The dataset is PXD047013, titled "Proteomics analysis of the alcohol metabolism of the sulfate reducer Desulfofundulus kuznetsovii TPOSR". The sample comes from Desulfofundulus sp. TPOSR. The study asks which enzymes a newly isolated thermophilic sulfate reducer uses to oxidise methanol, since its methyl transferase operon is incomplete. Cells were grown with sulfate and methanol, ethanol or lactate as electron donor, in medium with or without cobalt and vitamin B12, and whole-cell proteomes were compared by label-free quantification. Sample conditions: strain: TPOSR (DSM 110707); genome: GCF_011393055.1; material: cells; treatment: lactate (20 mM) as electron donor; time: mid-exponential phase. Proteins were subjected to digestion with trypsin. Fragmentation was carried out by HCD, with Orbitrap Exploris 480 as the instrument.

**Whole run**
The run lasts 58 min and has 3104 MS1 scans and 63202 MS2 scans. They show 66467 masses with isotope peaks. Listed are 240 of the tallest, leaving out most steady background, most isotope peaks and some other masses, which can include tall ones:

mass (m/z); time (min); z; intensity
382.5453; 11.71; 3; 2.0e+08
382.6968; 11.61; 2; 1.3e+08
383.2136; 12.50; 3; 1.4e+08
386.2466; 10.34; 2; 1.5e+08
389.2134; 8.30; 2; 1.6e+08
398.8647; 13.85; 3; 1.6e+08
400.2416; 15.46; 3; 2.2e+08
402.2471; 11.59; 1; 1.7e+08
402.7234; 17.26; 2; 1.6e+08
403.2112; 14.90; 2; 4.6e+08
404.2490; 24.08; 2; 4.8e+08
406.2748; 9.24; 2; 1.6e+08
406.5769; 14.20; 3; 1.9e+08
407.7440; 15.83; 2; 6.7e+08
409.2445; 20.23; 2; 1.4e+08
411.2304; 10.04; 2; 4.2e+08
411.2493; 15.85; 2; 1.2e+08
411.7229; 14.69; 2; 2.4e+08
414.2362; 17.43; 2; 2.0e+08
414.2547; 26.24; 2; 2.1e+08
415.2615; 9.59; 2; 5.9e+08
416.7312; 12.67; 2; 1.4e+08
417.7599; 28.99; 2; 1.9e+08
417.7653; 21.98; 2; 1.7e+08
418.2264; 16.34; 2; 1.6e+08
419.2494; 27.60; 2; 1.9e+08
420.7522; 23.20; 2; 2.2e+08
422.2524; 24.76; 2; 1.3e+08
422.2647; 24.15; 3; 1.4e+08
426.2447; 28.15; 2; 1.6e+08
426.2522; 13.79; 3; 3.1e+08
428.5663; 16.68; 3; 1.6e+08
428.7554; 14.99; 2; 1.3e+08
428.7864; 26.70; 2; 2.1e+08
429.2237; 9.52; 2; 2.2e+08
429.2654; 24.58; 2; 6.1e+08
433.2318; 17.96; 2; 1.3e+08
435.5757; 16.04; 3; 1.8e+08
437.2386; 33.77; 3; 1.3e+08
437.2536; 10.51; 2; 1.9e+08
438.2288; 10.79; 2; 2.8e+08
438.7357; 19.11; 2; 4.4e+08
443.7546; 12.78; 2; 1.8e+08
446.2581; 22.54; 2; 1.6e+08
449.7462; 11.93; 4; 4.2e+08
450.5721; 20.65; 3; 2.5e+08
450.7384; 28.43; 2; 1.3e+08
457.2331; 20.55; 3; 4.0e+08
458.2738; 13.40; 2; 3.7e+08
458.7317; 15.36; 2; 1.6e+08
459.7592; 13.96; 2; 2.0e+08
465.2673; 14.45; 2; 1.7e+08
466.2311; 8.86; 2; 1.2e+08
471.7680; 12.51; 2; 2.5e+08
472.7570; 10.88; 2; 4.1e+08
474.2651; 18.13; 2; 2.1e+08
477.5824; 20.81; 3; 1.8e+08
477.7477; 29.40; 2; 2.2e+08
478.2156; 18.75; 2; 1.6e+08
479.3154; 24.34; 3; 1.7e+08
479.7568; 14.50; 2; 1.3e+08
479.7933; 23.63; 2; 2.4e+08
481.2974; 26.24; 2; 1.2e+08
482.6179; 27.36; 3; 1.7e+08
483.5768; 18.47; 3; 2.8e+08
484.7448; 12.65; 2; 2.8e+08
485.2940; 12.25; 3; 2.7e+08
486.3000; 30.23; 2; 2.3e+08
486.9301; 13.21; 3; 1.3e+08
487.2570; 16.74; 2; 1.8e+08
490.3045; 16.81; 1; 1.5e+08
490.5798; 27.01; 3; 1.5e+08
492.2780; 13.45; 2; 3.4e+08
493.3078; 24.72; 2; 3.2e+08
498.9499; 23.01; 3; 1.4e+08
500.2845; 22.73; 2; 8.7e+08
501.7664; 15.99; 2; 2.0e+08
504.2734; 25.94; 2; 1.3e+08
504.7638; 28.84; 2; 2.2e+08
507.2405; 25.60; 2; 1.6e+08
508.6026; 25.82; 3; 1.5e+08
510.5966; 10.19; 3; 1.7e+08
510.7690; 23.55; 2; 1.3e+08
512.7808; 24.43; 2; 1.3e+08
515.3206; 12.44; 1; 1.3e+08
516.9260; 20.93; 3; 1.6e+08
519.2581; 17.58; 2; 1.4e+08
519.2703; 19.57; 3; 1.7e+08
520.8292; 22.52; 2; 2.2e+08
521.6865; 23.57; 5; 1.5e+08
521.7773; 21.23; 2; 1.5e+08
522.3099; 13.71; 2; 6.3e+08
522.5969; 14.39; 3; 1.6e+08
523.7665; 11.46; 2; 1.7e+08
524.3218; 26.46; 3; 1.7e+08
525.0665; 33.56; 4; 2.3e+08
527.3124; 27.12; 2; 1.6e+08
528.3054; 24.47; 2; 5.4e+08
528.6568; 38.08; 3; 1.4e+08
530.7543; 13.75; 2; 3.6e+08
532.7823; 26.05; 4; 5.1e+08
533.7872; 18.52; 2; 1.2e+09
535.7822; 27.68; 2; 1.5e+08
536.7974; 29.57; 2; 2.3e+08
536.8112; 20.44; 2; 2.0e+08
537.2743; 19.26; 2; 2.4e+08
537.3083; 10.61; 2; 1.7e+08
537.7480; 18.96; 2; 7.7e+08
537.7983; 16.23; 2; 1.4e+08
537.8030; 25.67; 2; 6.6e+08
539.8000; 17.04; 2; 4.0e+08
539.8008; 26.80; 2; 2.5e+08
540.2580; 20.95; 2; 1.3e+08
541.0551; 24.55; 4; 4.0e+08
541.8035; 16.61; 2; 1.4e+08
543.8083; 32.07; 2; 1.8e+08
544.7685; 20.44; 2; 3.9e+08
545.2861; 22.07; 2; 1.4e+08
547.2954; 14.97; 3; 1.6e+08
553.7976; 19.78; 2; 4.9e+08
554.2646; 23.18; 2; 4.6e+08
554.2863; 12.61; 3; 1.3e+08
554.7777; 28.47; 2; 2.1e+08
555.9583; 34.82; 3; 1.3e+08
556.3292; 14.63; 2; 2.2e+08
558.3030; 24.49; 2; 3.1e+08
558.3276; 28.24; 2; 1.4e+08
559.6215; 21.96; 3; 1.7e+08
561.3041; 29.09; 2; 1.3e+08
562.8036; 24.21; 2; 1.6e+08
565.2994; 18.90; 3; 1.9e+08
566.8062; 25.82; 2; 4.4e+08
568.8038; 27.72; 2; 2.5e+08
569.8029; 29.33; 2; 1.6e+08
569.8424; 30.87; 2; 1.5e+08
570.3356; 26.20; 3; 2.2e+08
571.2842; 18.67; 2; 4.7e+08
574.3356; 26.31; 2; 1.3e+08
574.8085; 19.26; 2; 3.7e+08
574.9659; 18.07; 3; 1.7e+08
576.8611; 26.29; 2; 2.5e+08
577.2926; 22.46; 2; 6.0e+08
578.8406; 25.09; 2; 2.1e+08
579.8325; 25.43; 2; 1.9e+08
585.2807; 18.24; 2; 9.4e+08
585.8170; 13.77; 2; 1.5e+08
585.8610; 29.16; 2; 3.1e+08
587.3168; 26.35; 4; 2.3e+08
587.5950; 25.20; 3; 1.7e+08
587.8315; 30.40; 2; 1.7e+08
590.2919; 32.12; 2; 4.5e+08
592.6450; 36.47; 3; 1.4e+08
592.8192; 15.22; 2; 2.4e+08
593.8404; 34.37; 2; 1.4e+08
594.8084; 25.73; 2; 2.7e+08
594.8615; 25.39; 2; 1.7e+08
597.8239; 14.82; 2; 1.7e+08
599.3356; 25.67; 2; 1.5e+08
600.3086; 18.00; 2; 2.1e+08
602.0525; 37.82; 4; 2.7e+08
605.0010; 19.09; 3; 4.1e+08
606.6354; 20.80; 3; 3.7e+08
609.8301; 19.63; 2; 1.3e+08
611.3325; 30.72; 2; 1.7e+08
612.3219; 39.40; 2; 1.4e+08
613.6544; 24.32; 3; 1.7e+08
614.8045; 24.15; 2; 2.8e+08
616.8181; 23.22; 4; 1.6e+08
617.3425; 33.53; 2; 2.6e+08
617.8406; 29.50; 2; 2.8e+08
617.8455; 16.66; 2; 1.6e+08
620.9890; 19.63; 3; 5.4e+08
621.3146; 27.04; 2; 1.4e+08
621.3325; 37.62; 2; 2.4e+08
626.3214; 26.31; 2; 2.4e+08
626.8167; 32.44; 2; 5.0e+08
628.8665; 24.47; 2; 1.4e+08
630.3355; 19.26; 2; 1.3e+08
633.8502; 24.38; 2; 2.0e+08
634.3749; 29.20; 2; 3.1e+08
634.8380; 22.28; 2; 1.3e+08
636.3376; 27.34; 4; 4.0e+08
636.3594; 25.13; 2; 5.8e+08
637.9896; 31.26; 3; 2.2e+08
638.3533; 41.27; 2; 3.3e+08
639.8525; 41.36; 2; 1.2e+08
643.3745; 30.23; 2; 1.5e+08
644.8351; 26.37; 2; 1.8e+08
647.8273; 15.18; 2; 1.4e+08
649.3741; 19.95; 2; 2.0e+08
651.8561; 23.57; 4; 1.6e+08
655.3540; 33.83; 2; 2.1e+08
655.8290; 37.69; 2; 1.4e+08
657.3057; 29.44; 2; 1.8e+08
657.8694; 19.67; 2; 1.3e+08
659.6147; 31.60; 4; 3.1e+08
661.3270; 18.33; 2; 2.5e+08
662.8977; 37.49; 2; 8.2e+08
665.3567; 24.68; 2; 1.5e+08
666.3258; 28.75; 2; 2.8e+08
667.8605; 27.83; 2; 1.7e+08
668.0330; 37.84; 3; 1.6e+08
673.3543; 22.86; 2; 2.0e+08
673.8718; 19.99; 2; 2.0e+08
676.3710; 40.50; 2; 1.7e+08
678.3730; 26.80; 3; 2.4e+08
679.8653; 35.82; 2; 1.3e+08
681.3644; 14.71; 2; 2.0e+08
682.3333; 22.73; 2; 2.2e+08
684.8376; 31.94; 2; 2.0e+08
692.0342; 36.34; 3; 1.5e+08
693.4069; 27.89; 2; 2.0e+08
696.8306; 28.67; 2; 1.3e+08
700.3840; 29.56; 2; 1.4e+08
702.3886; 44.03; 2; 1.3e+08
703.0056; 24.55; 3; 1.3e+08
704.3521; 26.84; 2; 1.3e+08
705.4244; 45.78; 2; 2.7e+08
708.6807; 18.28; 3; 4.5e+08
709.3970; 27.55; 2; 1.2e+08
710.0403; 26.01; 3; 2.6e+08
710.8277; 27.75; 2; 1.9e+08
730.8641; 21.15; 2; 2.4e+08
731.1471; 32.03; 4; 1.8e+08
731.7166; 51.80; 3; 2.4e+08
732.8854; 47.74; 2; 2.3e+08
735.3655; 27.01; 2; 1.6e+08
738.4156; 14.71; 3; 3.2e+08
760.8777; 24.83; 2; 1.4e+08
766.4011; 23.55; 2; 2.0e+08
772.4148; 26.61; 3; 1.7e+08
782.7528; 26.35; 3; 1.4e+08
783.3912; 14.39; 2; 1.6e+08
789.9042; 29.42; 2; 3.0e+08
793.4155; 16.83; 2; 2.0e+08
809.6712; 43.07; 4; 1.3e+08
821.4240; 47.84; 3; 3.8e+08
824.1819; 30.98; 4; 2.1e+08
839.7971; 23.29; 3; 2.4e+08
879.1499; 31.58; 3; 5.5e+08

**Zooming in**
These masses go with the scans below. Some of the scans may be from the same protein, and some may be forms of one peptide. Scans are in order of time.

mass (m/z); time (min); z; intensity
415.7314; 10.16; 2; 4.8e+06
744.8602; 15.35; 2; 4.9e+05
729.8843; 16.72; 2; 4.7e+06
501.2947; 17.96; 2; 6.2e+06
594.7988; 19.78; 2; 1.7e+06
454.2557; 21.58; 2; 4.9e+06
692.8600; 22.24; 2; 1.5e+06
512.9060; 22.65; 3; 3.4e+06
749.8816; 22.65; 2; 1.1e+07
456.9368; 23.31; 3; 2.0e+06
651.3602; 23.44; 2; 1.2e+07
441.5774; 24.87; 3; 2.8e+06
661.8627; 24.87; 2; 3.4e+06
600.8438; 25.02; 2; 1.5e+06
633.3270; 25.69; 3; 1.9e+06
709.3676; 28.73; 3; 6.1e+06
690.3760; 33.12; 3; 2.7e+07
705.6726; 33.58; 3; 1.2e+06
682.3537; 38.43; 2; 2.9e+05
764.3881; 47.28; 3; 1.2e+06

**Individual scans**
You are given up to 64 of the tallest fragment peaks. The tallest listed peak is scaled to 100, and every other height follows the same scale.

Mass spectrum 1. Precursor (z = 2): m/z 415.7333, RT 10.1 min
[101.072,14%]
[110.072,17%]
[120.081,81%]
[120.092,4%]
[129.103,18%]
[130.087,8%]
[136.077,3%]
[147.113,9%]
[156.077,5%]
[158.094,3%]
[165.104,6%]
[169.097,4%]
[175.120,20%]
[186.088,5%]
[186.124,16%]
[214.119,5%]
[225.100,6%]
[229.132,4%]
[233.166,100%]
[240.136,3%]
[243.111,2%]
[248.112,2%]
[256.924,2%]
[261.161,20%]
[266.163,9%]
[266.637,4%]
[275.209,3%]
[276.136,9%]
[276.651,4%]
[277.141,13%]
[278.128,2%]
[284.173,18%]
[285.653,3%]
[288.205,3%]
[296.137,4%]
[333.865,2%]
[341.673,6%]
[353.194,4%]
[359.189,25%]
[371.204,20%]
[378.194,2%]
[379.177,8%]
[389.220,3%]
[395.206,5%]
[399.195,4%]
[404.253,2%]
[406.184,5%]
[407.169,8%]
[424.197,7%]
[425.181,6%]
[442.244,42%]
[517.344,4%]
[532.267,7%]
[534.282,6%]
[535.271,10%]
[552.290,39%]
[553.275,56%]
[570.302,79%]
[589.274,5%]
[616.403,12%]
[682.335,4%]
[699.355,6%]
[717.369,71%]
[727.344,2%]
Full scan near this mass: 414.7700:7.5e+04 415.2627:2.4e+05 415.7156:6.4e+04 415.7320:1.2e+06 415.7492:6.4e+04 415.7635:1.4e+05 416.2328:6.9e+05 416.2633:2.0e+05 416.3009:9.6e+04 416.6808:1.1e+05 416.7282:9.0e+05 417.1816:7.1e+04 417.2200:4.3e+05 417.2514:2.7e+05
ID: LFQASHK
Match confidence: 99%
Protein: DNA helicase HerA, contains HAS-barrel and ATPase domains (SAMN02745219_03189, A0A1M6LMF1, Desulfofundulus thermosubterraneus)
Peak labels: 147.113 -> y1; 284.173 -> y2; 371.204 -> y3; 442.244 -> y4; 570.302 -> y5; 285.653 -> y5 2+; 717.369 -> y6; 359.189 -> y6 2+; 261.161 -> b2; 389.220 -> b3; 129.103 -> y1-H2O; 130.087 -> y1-NH3; 266.163 -> y2-H2O; 353.194 -> y3-H2O; 552.290 -> y5-H2O; 553.275 -> y5-NH3; 276.651 -> y5-H2O 2+; 277.141 -> y5-NH3 2+; 699.355 -> y6-H2O; 233.166 -> a2; 225.100 -> int(SH); 276.136 -> int(FQ); 278.128 -> int(ASH-H2O); 296.137 -> int(ASH); 424.197 -> int(QASH); 101.072 -> imm. Q; 110.072 -> imm. H; 120.081 -> imm. F

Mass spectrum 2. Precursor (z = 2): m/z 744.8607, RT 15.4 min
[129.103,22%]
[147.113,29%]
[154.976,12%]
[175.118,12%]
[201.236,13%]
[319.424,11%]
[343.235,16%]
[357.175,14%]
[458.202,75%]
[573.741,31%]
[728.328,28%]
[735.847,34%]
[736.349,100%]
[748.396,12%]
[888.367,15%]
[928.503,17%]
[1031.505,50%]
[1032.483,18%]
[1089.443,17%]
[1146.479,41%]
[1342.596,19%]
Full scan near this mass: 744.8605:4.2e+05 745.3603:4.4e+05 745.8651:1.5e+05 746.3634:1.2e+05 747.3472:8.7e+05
ID: RGEDGPEFSNGPVK
Match confidence: 90%
Protein: succinate dehydrogenase (SAMN02745219_00429, A0A1M6BKN0, Desulfofundulus thermosubterraneus)
Peak labels: 147.113 -> y1; 343.235 -> y3; 748.396 -> y7; 1031.505 -> y10; 458.202 -> b4; 888.367 -> b8; 1089.443 -> b10; 1146.479 -> b11; 573.741 -> b11 2+; 1342.596 -> b13; 129.103 -> y1-H2O; 735.847 -> precursor-H2O 2+; 736.349 -> precursor-NH3 2+

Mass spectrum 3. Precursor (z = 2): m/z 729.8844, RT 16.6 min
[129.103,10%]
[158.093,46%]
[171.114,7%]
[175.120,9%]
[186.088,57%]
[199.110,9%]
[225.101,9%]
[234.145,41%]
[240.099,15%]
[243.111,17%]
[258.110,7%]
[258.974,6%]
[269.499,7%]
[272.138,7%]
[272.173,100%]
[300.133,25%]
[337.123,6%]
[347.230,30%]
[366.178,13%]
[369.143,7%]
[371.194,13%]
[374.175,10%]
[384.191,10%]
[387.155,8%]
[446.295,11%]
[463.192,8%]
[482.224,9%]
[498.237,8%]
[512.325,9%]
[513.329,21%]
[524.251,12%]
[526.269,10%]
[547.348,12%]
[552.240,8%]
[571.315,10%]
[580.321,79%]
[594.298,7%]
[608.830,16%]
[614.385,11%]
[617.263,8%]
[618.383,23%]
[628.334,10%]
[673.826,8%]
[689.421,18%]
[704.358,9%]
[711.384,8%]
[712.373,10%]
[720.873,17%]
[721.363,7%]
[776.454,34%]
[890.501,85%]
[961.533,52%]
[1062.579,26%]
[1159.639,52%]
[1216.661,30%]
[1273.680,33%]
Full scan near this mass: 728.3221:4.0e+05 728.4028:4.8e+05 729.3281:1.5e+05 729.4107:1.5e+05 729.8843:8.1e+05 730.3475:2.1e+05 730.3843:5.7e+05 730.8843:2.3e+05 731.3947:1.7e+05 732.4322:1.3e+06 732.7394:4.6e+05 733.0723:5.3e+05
ID: NAGGPTANSAATVISK
Match confidence: 99%
Protein: DNA helicase HerA, contains HAS-barrel and ATPase domains (SAMN02745219_03189, A0A1M6LMF1, Desulfofundulus thermosubterraneus)
Peak labels: 234.145 -> y2; 347.230 -> y3; 446.295 -> y4; 547.348 -> y5; 618.383 -> y6; 689.421 -> y7; 776.454 -> y8; 890.501 -> y9; 961.533 -> y10; 1062.579 -> y11; 1159.639 -> y12; 580.321 -> y12 2+; 1216.661 -> y13; 608.830 -> y13 2+; 1273.680 -> y14; 186.088 -> b2; 243.111 -> b3; 300.133 -> b4; 498.237 -> b6; 129.103 -> y1-H2O; 571.315 -> y12-H2O 2+; 628.334 -> y14-H2O 2+; 225.101 -> b3-H2O; 552.240 -> b7-NH3; 158.093 -> a2; 272.138 -> a4; 720.873 -> precursor-H2O 2+; 721.363 -> precursor-NH3 2+; 171.114 -> int(PT-CO); 199.110 -> int(PT); 384.191 -> int(PTAN)

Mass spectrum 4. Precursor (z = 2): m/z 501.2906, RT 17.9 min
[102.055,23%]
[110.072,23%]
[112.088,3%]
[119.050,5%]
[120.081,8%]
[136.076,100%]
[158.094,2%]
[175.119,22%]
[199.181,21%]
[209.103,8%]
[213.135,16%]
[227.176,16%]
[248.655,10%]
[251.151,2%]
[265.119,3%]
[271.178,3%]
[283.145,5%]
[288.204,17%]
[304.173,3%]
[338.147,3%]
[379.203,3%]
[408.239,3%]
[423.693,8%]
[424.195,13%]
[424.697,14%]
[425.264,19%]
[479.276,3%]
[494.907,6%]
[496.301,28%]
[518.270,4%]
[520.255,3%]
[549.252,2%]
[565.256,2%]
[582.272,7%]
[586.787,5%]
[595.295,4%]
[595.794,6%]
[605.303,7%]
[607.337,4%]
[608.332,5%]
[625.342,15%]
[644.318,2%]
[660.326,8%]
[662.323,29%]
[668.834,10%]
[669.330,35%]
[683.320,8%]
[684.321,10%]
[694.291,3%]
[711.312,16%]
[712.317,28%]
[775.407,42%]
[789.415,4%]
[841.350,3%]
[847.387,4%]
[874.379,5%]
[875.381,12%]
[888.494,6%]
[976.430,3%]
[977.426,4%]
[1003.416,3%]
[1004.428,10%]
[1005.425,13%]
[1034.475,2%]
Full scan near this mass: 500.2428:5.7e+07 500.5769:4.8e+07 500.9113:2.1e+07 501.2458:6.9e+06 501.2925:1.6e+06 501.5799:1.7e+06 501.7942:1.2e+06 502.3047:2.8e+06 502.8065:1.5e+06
ID: ILLGSGTAGGR
Match confidence: 90%
Protein: DNA helicase HerA, contains HAS-barrel and ATPase domains (SAMN02745219_03189, A0A1M6LMF1, Desulfofundulus thermosubterraneus)
Peak labels: 175.119 -> y1; 518.270 -> y6; 605.303 -> y7; 662.323 -> y8; 775.407 -> y9; 888.494 -> y10; 227.176 -> b2; 158.094 -> y1-NH3; 644.318 -> y8-H2O; 379.203 -> y9-H2O 2+; 199.181 -> a2; 112.088 -> imm. R-NH3
Apparently also in the isolation window: YFRDEYEAHIR (3+), giving 288.204 -> y2; 425.264 -> y3; 496.301 -> y4; 582.272 -> b4; 625.342 -> y5; 711.312 -> b5; 874.379 -> b6; 1003.416 -> b7

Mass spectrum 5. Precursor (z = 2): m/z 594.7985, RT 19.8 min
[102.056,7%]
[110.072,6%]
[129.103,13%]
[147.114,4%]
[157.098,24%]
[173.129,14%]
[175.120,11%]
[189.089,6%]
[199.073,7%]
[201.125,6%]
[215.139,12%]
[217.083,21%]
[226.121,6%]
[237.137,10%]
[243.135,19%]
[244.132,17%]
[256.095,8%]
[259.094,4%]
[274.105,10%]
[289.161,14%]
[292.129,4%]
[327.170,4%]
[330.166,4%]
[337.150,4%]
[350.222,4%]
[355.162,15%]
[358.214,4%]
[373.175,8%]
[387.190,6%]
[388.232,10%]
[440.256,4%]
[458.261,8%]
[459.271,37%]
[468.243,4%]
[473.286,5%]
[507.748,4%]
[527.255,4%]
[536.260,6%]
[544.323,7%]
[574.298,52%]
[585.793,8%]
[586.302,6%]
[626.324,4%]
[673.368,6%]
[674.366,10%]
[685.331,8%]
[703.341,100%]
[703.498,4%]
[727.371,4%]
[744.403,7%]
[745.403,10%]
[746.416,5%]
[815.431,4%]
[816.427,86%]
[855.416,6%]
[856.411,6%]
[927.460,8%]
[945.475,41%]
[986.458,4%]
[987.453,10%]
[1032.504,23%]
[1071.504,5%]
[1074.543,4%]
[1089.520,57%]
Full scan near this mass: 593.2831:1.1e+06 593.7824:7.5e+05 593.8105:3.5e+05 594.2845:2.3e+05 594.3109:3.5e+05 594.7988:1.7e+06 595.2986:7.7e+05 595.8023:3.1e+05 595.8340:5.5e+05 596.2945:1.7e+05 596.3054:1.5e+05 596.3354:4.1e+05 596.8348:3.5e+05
ID: VGSELEDAVNR
Match confidence: 99%
Protein: succinate dehydrogenase (SAMN02745219_00429, A0A1M6BKN0, Desulfofundulus thermosubterraneus)
Peak labels: 175.120 -> y1; 289.161 -> y2; 388.232 -> y3; 459.271 -> y4; 574.298 -> y5; 703.341 -> y6; 816.427 -> y7; 945.475 -> y8; 1032.504 -> y9; 1089.520 -> y10; 157.098 -> b2; 244.132 -> b3; 373.175 -> b4; 685.331 -> y6-H2O; 927.460 -> y8-H2O; 507.748 -> y9-H2O 2+; 1071.504 -> y10-H2O; 536.260 -> y10-H2O 2+; 226.121 -> b3-H2O; 355.162 -> b4-H2O; 468.243 -> b5-H2O; 129.103 -> a2; 585.793 -> precursor-H2O 2+; 189.089 -> int(SE-CO); 199.073 -> int(SE-H2O); 215.139 -> int(EL-CO); 217.083 -> int(SE); 243.135 -> int(EL); 256.095 -> int(GSE-H2O); 274.105 -> int(GSE); 330.166 -> int(SEL); 387.190 -> int(GSEL); 102.056 -> imm. E

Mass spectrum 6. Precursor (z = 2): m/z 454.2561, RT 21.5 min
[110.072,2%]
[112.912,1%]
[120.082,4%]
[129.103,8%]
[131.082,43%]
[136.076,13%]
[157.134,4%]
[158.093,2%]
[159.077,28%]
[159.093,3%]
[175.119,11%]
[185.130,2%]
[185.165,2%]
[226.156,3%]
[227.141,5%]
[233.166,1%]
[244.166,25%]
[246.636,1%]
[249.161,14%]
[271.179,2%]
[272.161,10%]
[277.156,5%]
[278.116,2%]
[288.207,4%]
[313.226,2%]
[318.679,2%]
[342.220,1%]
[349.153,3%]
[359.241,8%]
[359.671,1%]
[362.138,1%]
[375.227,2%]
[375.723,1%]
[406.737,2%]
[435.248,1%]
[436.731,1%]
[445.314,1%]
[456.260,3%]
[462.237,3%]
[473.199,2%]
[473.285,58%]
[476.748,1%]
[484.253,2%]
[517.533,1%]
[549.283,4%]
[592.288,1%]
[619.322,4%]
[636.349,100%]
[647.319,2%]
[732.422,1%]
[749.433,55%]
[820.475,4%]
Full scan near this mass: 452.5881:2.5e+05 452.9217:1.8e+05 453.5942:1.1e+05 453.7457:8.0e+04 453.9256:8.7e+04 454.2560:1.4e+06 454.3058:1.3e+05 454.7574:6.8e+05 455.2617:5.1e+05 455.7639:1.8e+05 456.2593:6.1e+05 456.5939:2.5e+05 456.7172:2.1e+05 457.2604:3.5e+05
ID: SALYNAIR
Match confidence: 99%
Protein: DNA helicase HerA, contains HAS-barrel and ATPase domains (SAMN02745219_03189, A0A1M6LMF1, Desulfofundulus thermosubterraneus)
Peak labels: 175.119 -> y1; 288.207 -> y2; 359.241 -> y3; 473.285 -> y4; 636.349 -> y5; 318.679 -> y5 2+; 749.433 -> y6; 820.475 -> y7; 159.077 -> b2; 272.161 -> b3; 158.093 -> y1-NH3; 271.179 -> y2-NH3; 456.260 -> y4-NH3; 619.322 -> y5-NH3; 131.082 -> a2; 244.166 -> a3; 157.134 -> int(AL-CO); 185.130 -> int(AL); 249.161 -> int(LY-CO); 277.156 -> int(LY); 278.116 -> int(YN); 349.153 -> int(YNA); 462.237 -> int(ALYN); 136.076 -> imm. Y

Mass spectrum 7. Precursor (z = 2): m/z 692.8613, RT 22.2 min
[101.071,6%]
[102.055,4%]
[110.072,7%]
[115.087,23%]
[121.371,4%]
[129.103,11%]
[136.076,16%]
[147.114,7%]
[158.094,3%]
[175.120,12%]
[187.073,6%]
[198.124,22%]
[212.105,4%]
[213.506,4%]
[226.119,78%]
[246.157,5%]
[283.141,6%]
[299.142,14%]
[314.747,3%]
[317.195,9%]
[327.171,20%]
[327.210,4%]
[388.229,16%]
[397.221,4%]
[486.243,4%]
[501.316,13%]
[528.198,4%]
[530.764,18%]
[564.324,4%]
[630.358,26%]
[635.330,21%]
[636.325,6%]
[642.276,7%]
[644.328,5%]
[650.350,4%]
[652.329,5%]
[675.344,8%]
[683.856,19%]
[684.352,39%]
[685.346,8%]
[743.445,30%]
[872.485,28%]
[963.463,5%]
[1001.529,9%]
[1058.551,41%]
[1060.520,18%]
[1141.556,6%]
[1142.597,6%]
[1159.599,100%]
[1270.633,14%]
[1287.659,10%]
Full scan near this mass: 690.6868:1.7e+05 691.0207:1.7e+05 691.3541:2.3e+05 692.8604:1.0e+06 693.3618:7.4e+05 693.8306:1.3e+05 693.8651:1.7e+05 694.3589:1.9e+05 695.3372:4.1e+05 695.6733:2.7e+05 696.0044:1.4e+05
ID: PQTGEEIEIAAAR
Match confidence: 99%
Protein: DNA-binding protein HU-beta (SAMN02745219_01013, A0A1M6DV52, Desulfofundulus thermosubterraneus)
Peak labels: 175.120 -> y1; 246.157 -> y2; 317.195 -> y3; 388.229 -> y4; 501.316 -> y5; 630.358 -> y6; 743.445 -> y7; 872.485 -> y8; 1001.529 -> y9; 1058.551 -> y10; 1159.599 -> y11; 1287.659 -> y12; 644.328 -> y12 2+; 226.119 -> b2; 327.171 -> b3; 642.276 -> b6; 158.094 -> y1-NH3; 1270.633 -> y12-NH3; 635.330 -> y12-H2O 2+; 198.124 -> a2; 683.856 -> precursor-H2O 2+; 684.352 -> precursor-NH3 2+; 187.073 -> int(GE); 101.071 -> imm. Q; 102.055 -> imm. E

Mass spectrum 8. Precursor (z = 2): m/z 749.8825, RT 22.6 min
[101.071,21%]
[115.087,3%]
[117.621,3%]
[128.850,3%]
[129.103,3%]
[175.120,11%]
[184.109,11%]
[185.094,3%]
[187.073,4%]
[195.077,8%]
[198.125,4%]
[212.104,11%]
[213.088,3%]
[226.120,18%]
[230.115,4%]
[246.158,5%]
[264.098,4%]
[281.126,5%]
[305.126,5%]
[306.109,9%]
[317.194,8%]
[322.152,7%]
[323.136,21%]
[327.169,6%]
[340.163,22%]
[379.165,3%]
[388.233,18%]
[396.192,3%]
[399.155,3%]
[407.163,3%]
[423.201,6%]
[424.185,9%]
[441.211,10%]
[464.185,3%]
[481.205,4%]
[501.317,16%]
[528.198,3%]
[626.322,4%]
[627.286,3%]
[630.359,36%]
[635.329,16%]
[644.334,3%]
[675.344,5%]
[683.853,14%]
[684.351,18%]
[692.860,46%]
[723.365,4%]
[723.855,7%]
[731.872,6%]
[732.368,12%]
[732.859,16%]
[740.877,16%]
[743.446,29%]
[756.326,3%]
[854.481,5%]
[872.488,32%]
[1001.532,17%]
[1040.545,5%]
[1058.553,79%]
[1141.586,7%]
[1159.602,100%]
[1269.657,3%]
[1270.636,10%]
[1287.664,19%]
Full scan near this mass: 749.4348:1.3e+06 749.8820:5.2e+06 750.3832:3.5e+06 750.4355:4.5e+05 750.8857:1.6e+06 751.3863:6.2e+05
Compared with scan 7, the neutral mass is about 114.04 Da heavier. Recurring here: that scan's y6, y7, y8, y9, y10, y11, y12 and y12 2+. Moved by the same mass: that scan's b2 to 340.163 (b3 here), b3 to 441.211 (b4 here), b6 to 756.326 (b7 here).
ID: NPQTGEEIEIAAAR
Match confidence: 99%
Protein: DNA-binding protein HU-beta (SAMN02745219_01013, A0A1M6DV52, Desulfofundulus thermosubterraneus)
Peak labels: 175.120 -> y1; 246.158 -> y2; 317.194 -> y3; 388.233 -> y4; 501.317 -> y5; 630.359 -> y6; 743.446 -> y7; 872.488 -> y8; 1001.532 -> y9; 1058.553 -> y10; 1159.602 -> y11; 1287.664 -> y12; 644.334 -> y12 2+; 692.860 -> y13 2+; 212.104 -> b2; 340.163 -> b3; 441.211 -> b4; 756.326 -> b7; 854.481 -> y8-H2O; 1040.545 -> y10-H2O; 1141.586 -> y11-H2O; 1269.657 -> y12-H2O; 1270.636 -> y12-NH3; 635.329 -> y12-H2O 2+; 683.853 -> y13-H2O 2+; 684.351 -> y13-NH3 2+; 195.077 -> b2-NH3; 322.152 -> b3-H2O; 323.136 -> b3-NH3; 423.201 -> b4-H2O; 424.185 -> b4-NH3; 481.205 -> b5-NH3; 184.109 -> a2; 740.877 -> precursor-H2O 2+; 187.073 -> int(GE); 198.125 -> int(PQ-CO); 226.120 -> int(PQ); 230.115 -> int(QT); 327.169 -> int(PQT); 101.071 -> imm. Q

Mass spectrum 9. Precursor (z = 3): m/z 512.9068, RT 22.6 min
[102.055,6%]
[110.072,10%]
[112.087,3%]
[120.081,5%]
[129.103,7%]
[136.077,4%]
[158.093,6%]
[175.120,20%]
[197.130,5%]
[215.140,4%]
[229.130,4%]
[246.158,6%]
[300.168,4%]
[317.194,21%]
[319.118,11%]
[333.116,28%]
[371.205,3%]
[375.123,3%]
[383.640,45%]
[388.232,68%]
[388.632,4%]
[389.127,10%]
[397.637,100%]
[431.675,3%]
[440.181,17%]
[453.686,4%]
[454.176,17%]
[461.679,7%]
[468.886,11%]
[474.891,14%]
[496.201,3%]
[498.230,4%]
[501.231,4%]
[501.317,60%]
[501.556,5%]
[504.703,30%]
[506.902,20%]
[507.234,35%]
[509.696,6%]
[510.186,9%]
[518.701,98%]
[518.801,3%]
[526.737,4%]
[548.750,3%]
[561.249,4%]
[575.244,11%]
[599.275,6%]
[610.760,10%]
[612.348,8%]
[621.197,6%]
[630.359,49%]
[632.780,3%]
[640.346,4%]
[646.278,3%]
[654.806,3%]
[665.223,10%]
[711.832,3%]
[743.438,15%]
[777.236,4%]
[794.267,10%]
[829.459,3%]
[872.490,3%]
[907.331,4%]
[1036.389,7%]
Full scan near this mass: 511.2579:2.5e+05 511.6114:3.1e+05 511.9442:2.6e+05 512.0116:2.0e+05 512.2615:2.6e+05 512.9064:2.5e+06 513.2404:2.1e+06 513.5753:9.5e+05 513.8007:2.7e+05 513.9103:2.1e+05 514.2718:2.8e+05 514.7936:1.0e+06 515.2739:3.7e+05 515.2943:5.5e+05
Against scan 8, this peptide measures about 37.95 Da heavier. Recurring here: scan 8's y1, y2, y3, y4, y5, y6, y7 and y8. Shifted by that mass, divided by the ion's charge: scan 8's b7 to 794.267, y13 2+ to 711.832.
ID: NPQTGEEIEIAAAR and a calcium ion in place of two protons (+37.947 Da), position not fixed by the fragments
Match confidence: 90%
Protein: DNA-binding protein HU-beta (SAMN02745219_01013, A0A1M6DV52, Desulfofundulus thermosubterraneus)
Peak labels: 175.120 -> y1; 246.158 -> y2; 317.194 -> y3; 388.232 -> y4; 501.317 -> y5; 630.359 -> y6; 743.438 -> y7; 872.490 -> y8; 548.750 -> y10 2+; 599.275 -> y11 2+; 711.832 -> y13 2+; 474.891 -> y13 3+; 498.230 -> b5; 665.223 -> b6; 794.267 -> b7; 1036.389 -> b9; 158.093 -> y1-NH3; 229.130 -> y2-NH3; 300.168 -> y3-NH3; 371.205 -> y4-NH3; 612.348 -> y6-H2O; 777.236 -> b7-NH3; 506.902 -> precursor-H2O 3+; 507.234 -> precursor-NH3 3+; 102.055 -> imm. E; 112.087 -> imm. R-NH3

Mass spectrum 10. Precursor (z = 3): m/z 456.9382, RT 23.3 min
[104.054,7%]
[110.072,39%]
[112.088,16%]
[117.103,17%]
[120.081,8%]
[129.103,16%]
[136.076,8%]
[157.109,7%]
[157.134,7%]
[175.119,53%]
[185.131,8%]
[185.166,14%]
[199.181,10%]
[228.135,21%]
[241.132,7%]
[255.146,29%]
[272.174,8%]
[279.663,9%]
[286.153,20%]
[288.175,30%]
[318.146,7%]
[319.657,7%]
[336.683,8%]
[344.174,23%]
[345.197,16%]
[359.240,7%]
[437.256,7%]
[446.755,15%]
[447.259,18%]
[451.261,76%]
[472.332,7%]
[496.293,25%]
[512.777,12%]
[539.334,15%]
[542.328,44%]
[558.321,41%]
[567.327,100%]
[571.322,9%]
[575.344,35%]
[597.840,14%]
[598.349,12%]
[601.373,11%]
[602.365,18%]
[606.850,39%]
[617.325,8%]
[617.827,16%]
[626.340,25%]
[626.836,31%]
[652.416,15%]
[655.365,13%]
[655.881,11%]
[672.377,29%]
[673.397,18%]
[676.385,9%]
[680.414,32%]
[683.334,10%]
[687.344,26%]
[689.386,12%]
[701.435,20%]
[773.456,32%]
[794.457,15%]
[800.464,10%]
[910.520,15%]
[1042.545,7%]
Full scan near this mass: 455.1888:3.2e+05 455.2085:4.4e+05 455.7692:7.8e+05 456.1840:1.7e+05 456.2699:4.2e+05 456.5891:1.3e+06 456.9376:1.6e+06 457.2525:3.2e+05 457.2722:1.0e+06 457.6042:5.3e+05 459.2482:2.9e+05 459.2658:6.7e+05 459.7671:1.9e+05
ID: REPLAINPFRR
Match confidence: 90%
Protein: DNA helicase HerA, contains HAS-barrel and ATPase domains (SAMN02745219_03189, A0A1M6LMF1, Desulfofundulus thermosubterraneus)
Peak labels: 175.119 -> y1; 575.344 -> y4; 288.175 -> y4 2+; 689.386 -> y5; 345.197 -> y5 2+; 437.256 -> y7 2+; 542.328 -> y9 2+; 606.850 -> y10 2+; 286.153 -> b2; 496.293 -> b4; 567.327 -> b5; 680.414 -> b6; 794.457 -> b7; 597.840 -> b10 2+; 157.109 -> y1-H2O; 558.321 -> y4-NH3; 279.663 -> y4-NH3 2+; 336.683 -> y5-NH3 2+; 539.334 -> a5; 652.416 -> a6; 451.261 -> precursor-NH3 3+; 157.134 -> int(LA-CO); 185.131 -> int(LA); 112.088 -> imm. R-NH3; 120.081 -> imm. F
Apparently also in the isolation window: VQVMHTAEILAR (3+), giving 228.135 -> b2; 359.240 -> y3; 601.373 -> y5; 773.456 -> y7; 910.520 -> y8

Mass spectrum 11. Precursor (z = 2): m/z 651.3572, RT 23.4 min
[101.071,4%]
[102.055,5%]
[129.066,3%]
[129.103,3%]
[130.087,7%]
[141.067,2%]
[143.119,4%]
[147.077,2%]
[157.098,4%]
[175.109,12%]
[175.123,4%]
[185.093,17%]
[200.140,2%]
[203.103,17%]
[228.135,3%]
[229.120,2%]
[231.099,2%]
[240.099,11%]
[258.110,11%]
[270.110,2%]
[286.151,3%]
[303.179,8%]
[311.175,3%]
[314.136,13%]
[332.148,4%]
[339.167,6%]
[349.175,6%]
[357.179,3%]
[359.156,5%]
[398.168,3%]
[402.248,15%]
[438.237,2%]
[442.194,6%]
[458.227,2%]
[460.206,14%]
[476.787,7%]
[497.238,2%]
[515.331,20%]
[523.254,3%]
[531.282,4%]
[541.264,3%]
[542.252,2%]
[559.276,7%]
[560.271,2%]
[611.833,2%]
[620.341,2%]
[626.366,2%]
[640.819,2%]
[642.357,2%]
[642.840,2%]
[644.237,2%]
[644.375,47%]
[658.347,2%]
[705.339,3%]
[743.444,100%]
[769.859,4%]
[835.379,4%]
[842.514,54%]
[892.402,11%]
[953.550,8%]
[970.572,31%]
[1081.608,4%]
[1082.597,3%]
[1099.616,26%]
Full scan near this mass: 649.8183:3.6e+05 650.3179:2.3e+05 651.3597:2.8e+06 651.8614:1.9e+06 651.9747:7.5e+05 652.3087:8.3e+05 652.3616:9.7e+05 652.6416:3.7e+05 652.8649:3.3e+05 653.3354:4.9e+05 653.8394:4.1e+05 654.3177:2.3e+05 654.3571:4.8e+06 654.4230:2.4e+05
ID: no peptide assigned

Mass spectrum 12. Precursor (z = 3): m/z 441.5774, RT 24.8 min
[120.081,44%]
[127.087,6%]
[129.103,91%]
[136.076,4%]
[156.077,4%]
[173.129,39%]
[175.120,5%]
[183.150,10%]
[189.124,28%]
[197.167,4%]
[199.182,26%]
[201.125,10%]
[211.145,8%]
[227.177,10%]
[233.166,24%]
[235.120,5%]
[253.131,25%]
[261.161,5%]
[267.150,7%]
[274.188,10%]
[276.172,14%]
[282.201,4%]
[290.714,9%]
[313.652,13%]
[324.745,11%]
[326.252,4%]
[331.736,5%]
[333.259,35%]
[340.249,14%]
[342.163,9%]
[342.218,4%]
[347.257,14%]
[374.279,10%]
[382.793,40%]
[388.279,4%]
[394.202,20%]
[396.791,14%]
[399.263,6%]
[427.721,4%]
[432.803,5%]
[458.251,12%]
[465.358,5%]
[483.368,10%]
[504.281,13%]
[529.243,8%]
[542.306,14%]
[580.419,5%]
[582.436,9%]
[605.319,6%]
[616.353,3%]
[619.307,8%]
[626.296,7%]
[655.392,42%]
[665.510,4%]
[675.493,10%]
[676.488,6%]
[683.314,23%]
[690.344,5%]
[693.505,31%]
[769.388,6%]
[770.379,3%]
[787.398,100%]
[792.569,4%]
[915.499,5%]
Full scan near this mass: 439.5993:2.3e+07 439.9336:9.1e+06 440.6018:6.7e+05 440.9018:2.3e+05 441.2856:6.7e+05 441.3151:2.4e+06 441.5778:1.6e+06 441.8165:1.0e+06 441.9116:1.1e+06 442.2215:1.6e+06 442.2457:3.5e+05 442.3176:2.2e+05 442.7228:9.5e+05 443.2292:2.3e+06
ID: LFFKPADTEVR
Match confidence: 99%
Protein: DNA helicase HerA, contains HAS-barrel and ATPase domains (SAMN02745219_03189, A0A1M6LMF1, Desulfofundulus thermosubterraneus)
Peak labels: 175.120 -> y1; 274.188 -> y2; 504.281 -> y4; 619.307 -> y5; 690.344 -> y6; 787.398 -> y7; 394.202 -> y7 2+; 915.499 -> y8; 458.251 -> y8 2+; 605.319 -> y10 2+; 261.161 -> b2; 769.388 -> y7-H2O; 770.379 -> y7-NH3; 616.353 -> b5-NH3; 233.166 -> a2; 120.081 -> imm. F

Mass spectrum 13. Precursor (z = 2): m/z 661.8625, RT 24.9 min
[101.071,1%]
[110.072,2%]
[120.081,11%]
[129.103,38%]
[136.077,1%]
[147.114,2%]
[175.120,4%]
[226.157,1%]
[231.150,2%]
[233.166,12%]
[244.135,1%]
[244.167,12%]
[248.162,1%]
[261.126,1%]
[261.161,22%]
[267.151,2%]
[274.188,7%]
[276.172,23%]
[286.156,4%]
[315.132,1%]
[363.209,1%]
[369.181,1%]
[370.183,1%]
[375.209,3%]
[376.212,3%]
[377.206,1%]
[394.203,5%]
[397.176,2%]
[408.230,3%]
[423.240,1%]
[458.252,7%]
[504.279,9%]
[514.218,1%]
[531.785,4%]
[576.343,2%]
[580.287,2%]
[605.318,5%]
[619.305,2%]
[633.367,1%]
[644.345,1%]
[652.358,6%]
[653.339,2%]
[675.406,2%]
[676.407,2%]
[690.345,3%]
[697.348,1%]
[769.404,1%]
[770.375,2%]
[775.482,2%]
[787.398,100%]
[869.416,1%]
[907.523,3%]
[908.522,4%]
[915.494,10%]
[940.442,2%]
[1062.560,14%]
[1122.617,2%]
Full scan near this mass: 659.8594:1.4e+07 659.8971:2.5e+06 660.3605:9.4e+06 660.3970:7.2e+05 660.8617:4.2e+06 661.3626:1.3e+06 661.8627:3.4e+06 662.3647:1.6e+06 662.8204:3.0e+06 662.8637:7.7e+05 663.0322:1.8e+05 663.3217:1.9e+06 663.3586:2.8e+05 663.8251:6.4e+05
Same neutral mass as scan 12, in a different charge state and at about the same time. Recurring here: that scan's y4, y5, y6, y7, y7 2+, y8, y8 2+ and y10 2+.
ID: LFFKPADTEVR
Match confidence: 99%
Protein: DNA helicase HerA, contains HAS-barrel and ATPase domains (SAMN02745219_03189, A0A1M6LMF1, Desulfofundulus thermosubterraneus)
Peak labels: 175.120 -> y1; 274.188 -> y2; 504.279 -> y4; 619.305 -> y5; 690.345 -> y6; 787.398 -> y7; 394.203 -> y7 2+; 915.494 -> y8; 458.252 -> y8 2+; 1062.560 -> y9; 531.785 -> y9 2+; 605.318 -> y10 2+; 261.161 -> b2; 408.230 -> b3; 770.375 -> y7-NH3; 233.166 -> a2; 226.157 -> int(KP); 276.172 -> int(FK); 423.240 -> int(FFK); 514.218 -> int(PADTE); 120.081 -> imm. F

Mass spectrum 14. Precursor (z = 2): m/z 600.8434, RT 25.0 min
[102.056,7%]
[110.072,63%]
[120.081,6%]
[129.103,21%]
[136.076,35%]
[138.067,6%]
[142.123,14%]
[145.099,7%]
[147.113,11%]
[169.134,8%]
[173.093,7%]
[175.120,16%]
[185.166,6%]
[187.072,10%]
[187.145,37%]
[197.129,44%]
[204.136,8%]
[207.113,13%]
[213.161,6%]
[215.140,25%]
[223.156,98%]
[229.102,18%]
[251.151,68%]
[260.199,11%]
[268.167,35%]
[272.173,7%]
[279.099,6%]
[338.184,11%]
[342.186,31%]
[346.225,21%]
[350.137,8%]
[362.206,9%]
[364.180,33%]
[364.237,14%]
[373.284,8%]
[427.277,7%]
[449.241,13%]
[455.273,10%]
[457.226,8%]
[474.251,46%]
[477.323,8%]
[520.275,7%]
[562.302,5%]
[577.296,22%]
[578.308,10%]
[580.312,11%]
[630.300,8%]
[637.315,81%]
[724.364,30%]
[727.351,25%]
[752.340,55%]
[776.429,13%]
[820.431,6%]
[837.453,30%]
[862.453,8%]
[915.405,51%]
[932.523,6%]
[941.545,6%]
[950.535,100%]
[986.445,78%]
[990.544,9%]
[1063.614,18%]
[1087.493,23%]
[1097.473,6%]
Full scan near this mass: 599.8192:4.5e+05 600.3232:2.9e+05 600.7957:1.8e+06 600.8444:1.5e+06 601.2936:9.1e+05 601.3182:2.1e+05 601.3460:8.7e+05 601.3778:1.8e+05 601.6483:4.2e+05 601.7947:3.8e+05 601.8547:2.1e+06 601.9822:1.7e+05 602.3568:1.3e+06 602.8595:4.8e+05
ID: HILLFGASGTGK
Match confidence: 99%
Protein: DNA helicase HerA, contains HAS-barrel and ATPase domains (SAMN02745219_03189, A0A1M6LMF1, Desulfofundulus thermosubterraneus)
Peak labels: 147.113 -> y1; 204.136 -> y2; 362.206 -> y4; 449.241 -> y5; 520.275 -> y6; 577.296 -> y7; 724.364 -> y8; 837.453 -> y9; 950.535 -> y10; 1063.614 -> y11; 251.151 -> b2; 364.237 -> b3; 477.323 -> b4; 129.103 -> y1-H2O; 820.431 -> y9-NH3; 932.523 -> y10-H2O; 346.225 -> b3-H2O; 223.156 -> a2; 110.072 -> imm. H; 120.081 -> imm. F

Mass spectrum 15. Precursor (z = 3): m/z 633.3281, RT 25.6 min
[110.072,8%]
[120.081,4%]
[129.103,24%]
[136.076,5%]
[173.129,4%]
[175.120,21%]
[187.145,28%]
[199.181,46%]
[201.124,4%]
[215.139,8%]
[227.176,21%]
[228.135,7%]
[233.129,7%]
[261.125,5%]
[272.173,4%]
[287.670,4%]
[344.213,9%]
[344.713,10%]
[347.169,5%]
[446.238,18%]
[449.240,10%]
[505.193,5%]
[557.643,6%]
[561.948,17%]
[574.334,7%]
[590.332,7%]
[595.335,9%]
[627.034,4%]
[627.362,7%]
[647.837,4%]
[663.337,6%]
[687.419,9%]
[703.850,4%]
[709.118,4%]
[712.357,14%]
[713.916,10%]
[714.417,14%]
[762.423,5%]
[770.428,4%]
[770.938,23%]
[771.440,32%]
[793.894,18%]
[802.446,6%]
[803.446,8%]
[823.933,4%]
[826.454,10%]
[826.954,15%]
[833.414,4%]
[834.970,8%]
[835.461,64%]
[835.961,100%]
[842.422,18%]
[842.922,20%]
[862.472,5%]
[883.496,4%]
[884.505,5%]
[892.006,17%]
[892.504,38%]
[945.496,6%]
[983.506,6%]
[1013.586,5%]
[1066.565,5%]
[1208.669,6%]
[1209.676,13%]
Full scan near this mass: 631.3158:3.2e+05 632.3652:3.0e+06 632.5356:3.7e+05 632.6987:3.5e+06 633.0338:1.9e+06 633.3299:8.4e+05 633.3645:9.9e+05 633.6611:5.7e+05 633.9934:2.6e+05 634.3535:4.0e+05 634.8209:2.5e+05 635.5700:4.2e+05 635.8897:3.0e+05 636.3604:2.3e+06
ID: TLPYEDLGFAKVDHHR
Match confidence: 99%
Protein: PurE domain-containing protein (SAMN02745219_01154, A0A1M6E987, Desulfofundulus thermosubterraneus)
Peak labels: 175.120 -> y1; 449.240 -> y3; 663.337 -> y5; 862.472 -> y7; 1066.565 -> y9; 590.332 -> y10 2+; 647.837 -> y11 2+; 712.357 -> y12 2+; 842.422 -> y14 2+; 561.948 -> y14 3+; 215.139 -> b2; 793.894 -> b14 2+; 703.850 -> y12-NH3 2+; 833.414 -> y14-H2O 2+; 187.145 -> a2; 505.193 -> int(PYED); 110.072 -> imm. H; 120.081 -> imm. F; 136.076 -> imm. Y; 842.922 -> y14 2+ isotope
Apparently also in the isolation window: LLENGTRVPIDLKVGDR (3+), giving 227.176 -> b2; 347.169 -> y3; 446.238 -> y4; 574.334 -> y5; 687.419 -> y6; 802.446 -> y7; 1208.669 -> b11

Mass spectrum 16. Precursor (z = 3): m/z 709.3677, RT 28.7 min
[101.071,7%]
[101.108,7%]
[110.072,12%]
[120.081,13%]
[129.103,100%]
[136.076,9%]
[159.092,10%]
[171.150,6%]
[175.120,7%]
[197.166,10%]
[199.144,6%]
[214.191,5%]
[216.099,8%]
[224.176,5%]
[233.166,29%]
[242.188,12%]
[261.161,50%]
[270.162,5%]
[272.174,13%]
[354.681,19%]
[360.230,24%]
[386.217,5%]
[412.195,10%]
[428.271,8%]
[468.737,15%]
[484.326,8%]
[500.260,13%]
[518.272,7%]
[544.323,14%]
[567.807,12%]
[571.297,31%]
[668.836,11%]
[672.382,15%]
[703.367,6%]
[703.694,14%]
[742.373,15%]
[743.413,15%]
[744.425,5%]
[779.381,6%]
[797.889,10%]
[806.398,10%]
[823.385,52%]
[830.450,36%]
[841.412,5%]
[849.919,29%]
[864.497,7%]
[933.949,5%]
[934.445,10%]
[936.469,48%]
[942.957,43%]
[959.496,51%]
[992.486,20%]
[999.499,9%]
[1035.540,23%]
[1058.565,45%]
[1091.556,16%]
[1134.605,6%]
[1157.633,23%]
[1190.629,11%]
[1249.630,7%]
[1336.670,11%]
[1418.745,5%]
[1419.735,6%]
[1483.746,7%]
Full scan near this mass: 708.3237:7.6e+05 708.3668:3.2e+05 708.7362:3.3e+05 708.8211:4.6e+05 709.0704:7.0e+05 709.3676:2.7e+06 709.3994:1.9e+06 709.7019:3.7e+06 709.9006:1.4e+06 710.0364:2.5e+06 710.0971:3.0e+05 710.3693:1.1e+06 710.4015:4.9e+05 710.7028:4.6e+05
ID: no reliable match

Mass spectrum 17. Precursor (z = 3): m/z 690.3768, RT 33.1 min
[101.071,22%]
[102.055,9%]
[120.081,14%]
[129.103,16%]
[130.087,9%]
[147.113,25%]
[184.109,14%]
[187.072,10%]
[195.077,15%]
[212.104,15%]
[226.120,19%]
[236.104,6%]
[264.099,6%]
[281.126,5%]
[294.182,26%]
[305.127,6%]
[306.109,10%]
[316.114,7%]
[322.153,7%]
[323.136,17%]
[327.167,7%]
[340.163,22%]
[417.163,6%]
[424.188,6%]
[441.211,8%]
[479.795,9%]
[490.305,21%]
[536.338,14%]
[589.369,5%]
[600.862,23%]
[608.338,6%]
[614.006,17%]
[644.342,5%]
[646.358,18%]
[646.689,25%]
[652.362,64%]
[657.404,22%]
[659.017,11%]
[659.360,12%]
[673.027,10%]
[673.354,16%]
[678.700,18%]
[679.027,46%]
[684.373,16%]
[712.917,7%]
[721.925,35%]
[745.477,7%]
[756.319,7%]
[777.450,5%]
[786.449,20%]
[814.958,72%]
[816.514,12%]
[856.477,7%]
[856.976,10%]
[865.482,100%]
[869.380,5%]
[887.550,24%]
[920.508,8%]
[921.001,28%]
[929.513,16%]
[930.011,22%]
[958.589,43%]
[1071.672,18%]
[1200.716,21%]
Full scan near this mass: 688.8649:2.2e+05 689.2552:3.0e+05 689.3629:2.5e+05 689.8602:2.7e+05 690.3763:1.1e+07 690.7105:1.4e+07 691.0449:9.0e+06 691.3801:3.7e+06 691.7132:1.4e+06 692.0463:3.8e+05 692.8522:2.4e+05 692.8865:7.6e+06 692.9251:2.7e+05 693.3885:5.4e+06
Relative to scan 8, the neutral mass is about 570.36 Da heavier. Recurring here: scan 8's b2, b3, b4 and b7. Moved by the same mass: that scan's y1 to 745.477 (y6 here), y2 to 816.514 (y7 here), y3 to 887.550 (y8 here), y4 to 958.589 (y9 here), y5 to 1071.672 (y10 here).
ID: NPQTGEEIEIAAARVPVFK
Match confidence: 99%
Protein: DNA-binding protein HU-beta (SAMN02745219_01013, A0A1M6DV52, Desulfofundulus thermosubterraneus)
Peak labels: 147.113 -> y1; 294.182 -> y2; 490.305 -> y4; 589.369 -> y5; 745.477 -> y6; 816.514 -> y7; 887.550 -> y8; 958.589 -> y9; 479.795 -> y9 2+; 1071.672 -> y10; 536.338 -> y10 2+; 1200.716 -> y11; 600.862 -> y11 2+; 657.404 -> y12 2+; 721.925 -> y13 2+; 786.449 -> y14 2+; 814.958 -> y15 2+; 865.482 -> y16 2+; 929.513 -> y17 2+; 652.362 -> y18 3+; 212.104 -> b2; 340.163 -> b3; 441.211 -> b4; 756.319 -> b7; 129.103 -> y1-H2O; 130.087 -> y1-NH3; 712.917 -> y13-H2O 2+; 856.477 -> y16-H2O 2+; 856.976 -> y16-NH3 2+; 920.508 -> y17-H2O 2+; 921.001 -> y17-NH3 2+; 195.077 -> b2-NH3; 322.153 -> b3-H2O; 323.136 -> b3-NH3; 424.188 -> b4-NH3; 184.109 -> a2; 684.373 -> precursor-H2O 3+; 187.072 -> int(GE); 226.120 -> int(PQ); 316.114 -> int(GEE); 327.167 -> int(PQT); 417.163 -> int(TGEE); 101.071 -> imm. Q; 102.055 -> imm. E; 120.081 -> imm. F; 930.011 -> y17 2+ isotope

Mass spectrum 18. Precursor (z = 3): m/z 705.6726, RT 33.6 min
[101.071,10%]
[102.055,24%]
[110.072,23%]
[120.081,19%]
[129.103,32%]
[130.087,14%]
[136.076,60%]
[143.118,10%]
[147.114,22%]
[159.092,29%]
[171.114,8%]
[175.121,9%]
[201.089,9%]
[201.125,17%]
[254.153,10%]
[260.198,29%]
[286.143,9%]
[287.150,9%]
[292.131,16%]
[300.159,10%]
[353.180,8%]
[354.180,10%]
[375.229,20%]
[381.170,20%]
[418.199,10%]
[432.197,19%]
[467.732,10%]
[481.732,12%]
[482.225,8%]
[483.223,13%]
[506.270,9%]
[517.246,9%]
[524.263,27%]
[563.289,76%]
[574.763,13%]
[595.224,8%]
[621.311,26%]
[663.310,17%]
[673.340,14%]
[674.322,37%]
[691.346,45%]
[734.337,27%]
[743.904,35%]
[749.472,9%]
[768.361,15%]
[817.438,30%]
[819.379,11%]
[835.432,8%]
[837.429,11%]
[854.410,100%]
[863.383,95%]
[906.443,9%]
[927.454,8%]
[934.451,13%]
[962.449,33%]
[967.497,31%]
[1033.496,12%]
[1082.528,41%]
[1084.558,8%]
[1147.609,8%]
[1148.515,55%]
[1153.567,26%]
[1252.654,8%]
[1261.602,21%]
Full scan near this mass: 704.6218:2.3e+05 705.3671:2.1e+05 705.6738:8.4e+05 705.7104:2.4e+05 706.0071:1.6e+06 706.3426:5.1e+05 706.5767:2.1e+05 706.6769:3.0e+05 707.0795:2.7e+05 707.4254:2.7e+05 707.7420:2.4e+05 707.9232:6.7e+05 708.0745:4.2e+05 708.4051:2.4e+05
ID: GWHPGQAEVADLYQGMDLK
Match confidence: 75%
Peak labels: 147.114 -> y1; 260.198 -> y2; 375.229 -> y3; 506.270 -> y4; 563.289 -> y5; 691.346 -> y6; 854.410 -> y7; 967.497 -> y8; 1082.528 -> y9; 1153.567 -> y10; 1252.654 -> y11; 381.170 -> b3; 663.310 -> b6; 734.337 -> b7; 863.383 -> b8; 432.197 -> b8 2+; 962.449 -> b9; 481.732 -> b9 2+; 1033.496 -> b10; 517.246 -> b10 2+; 1148.515 -> b11; 574.763 -> b11 2+; 1261.602 -> b12; 129.103 -> y1-H2O; 130.087 -> y1-NH3; 673.340 -> y6-H2O; 674.322 -> y6-NH3; 927.454 -> y17-H2O 2+; 768.361 -> b14-NH3 2+; 353.180 -> a3; 143.118 -> int(VA-CO); 171.114 -> int(VA); 201.089 -> int(AE); 286.143 -> int(VAD); 292.131 -> int(YQ); 300.159 -> int(AEV); 354.180 -> int(PGQA); 483.223 -> int(PGQAE); 101.071 -> imm. Q; 102.055 -> imm. E; 110.072 -> imm. H; 136.076 -> imm. Y; 159.092 -> imm. W

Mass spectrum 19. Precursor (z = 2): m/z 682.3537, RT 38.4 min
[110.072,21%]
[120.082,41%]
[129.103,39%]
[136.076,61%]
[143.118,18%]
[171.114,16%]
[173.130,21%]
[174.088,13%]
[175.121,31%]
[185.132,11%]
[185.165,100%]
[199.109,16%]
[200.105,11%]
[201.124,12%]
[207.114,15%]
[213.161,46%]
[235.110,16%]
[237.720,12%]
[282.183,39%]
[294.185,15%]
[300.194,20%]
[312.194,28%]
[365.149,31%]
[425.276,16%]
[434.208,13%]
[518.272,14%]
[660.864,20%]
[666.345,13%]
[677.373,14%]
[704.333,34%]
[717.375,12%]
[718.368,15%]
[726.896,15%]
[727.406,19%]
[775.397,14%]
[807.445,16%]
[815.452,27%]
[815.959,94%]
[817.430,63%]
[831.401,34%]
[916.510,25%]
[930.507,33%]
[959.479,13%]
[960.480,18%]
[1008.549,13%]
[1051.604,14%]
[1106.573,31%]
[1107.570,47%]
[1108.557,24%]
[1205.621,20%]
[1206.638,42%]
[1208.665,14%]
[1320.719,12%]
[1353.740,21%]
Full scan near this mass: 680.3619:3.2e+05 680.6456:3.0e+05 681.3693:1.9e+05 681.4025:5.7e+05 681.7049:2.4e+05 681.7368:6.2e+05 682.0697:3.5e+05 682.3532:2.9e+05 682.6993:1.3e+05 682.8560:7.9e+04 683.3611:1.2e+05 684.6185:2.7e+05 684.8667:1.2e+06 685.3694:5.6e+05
ID: SFAQILADATNGR
Match confidence: 99%
Protein: DNA helicase HerA, contains HAS-barrel and ATPase domains (SAMN02745219_03189, A0A1M6LMF1, Desulfofundulus thermosubterraneus)
Peak labels: 175.121 -> y1; 518.272 -> y5; 704.333 -> y7; 817.430 -> y8; 930.507 -> y9; 235.110 -> b2; 434.208 -> b4; 207.114 -> a2; 120.082 -> imm. F

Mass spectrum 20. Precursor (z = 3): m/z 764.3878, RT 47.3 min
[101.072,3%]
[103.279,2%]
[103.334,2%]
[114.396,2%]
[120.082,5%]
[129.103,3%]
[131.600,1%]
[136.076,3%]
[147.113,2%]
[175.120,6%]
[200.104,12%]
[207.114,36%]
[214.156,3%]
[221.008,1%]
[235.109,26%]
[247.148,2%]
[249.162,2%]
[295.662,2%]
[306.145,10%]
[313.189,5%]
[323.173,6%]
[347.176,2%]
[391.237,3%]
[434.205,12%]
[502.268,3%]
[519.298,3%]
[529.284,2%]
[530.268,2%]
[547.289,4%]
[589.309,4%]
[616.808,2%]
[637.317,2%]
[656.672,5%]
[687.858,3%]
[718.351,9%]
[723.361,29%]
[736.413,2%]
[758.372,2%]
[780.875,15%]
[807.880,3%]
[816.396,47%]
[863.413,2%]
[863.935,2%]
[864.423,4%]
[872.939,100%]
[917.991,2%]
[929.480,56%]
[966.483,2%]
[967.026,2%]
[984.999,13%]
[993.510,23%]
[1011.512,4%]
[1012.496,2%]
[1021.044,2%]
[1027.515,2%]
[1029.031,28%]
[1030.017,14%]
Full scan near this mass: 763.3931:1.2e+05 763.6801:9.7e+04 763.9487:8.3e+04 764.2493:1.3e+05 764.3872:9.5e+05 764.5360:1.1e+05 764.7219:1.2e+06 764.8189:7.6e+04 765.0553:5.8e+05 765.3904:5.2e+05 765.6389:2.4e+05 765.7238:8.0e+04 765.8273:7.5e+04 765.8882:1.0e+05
Compared with scan 19, this peptide measures about 927.45 Da heavier. The peaks in common include scan 19's b2, b4 and y1.
ID: SFAQILADATNGRIDEWVER
Match confidence: 99%
Protein: DNA helicase HerA, contains HAS-barrel and ATPase domains (SAMN02745219_03189, A0A1M6LMF1, Desulfofundulus thermosubterraneus)
Peak labels: 175.120 -> y1; 589.309 -> y4; 718.351 -> y5; 637.317 -> y10 2+; 723.361 -> y12 2+; 780.875 -> y13 2+; 816.396 -> y14 2+; 872.939 -> y15 2+; 929.480 -> y16 2+; 993.510 -> y17 2+; 1029.031 -> y18 2+; 235.109 -> b2; 306.145 -> b3; 434.205 -> b4; 547.289 -> b5; 807.880 -> y14-NH3 2+; 863.935 -> y15-H2O 2+; 864.423 -> y15-NH3 2+; 984.999 -> y17-NH3 2+; 529.284 -> b5-H2O; 530.268 -> b5-NH3; 207.114 -> a2; 519.298 -> a5; 200.104 -> int(AQ); 313.189 -> int(AQI); 101.072 -> imm. Q; 120.082 -> imm. F

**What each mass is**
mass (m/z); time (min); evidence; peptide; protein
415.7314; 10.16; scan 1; LFQASHK; DNA helicase HerA, contains HAS-barrel and ATPase domains (A0A1M6LMF1)
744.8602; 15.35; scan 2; RGEDGPEFSNGPVK; succinate dehydrogenase (A0A1M6BKN0)
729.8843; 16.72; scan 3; NAGGPTANSAATVISK; DNA helicase HerA, contains HAS-barrel and ATPase domains (A0A1M6LMF1)
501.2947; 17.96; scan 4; ILLGSGTAGGR; DNA helicase HerA, contains HAS-barrel and ATPase domains (A0A1M6LMF1)
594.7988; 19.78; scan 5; VGSELEDAVNR; succinate dehydrogenase (A0A1M6BKN0)
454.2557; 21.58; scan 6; SALYNAIR; DNA helicase HerA, contains HAS-barrel and ATPase domains (A0A1M6LMF1)
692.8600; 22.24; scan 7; PQTGEEIEIAAAR; DNA-binding protein HU-beta (A0A1M6DV52)
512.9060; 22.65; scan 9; NPQTGEEIEIAAAR, carrying a calcium ion in place of two protons (+37.947 Da) at an undetermined site; DNA-binding protein HU-beta (A0A1M6DV52)
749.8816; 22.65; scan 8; NPQTGEEIEIAAAR; DNA-binding protein HU-beta (A0A1M6DV52)
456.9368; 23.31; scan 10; REPLAINPFRR; DNA helicase HerA, contains HAS-barrel and ATPase domains (A0A1M6LMF1)
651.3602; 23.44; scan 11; unassigned; -
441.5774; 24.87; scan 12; LFFKPADTEVR; DNA helicase HerA, contains HAS-barrel and ATPase domains (A0A1M6LMF1)
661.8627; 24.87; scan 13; LFFKPADTEVR; DNA helicase HerA, contains HAS-barrel and ATPase domains (A0A1M6LMF1)
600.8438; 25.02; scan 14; HILLFGASGTGK; DNA helicase HerA, contains HAS-barrel and ATPase domains (A0A1M6LMF1)
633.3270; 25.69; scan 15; TLPYEDLGFAKVDHHR; PurE domain-containing protein (A0A1M6E987)
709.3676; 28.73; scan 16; unassigned; -
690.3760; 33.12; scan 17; NPQTGEEIEIAAARVPVFK; DNA-binding protein HU-beta (A0A1M6DV52)
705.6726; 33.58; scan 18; GWHPGQAEVADLYQGMDLK (uncertain); -
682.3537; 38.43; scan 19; SFAQILADATNGR; DNA helicase HerA, contains HAS-barrel and ATPase domains (A0A1M6LMF1)
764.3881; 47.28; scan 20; SFAQILADATNGRIDEWVER; DNA helicase HerA, contains HAS-barrel and ATPase domains (A0A1M6LMF1)

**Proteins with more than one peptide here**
- Scans 1, 3, 4, 6, 10, 12, 13, 14, 19 and 20: 9 peptides of DNA helicase HerA, contains HAS-barrel and ATPase domains (SAMN02745219_03189, A0A1M6LMF1, Desulfofundulus thermosubterraneus). These scans cover residues 18-28, 43-54, 103-113, 150-157, 181-196 and 313-350 of its 390 residues.
- Scans 2 and 5: 2 peptides of succinate dehydrogenase (SAMN02745219_00429, A0A1M6BKN0, Desulfofundulus thermosubterraneus). These scans cover residues 451-461 and 536-549 of its 560 residues.
- Scans 7, 8, 9 and 17: 3 peptides of DNA-binding protein HU-beta (SAMN02745219_01013, A0A1M6DV52, Desulfofundulus thermosubterraneus). These scans cover residues 62-80 of its 92 residues.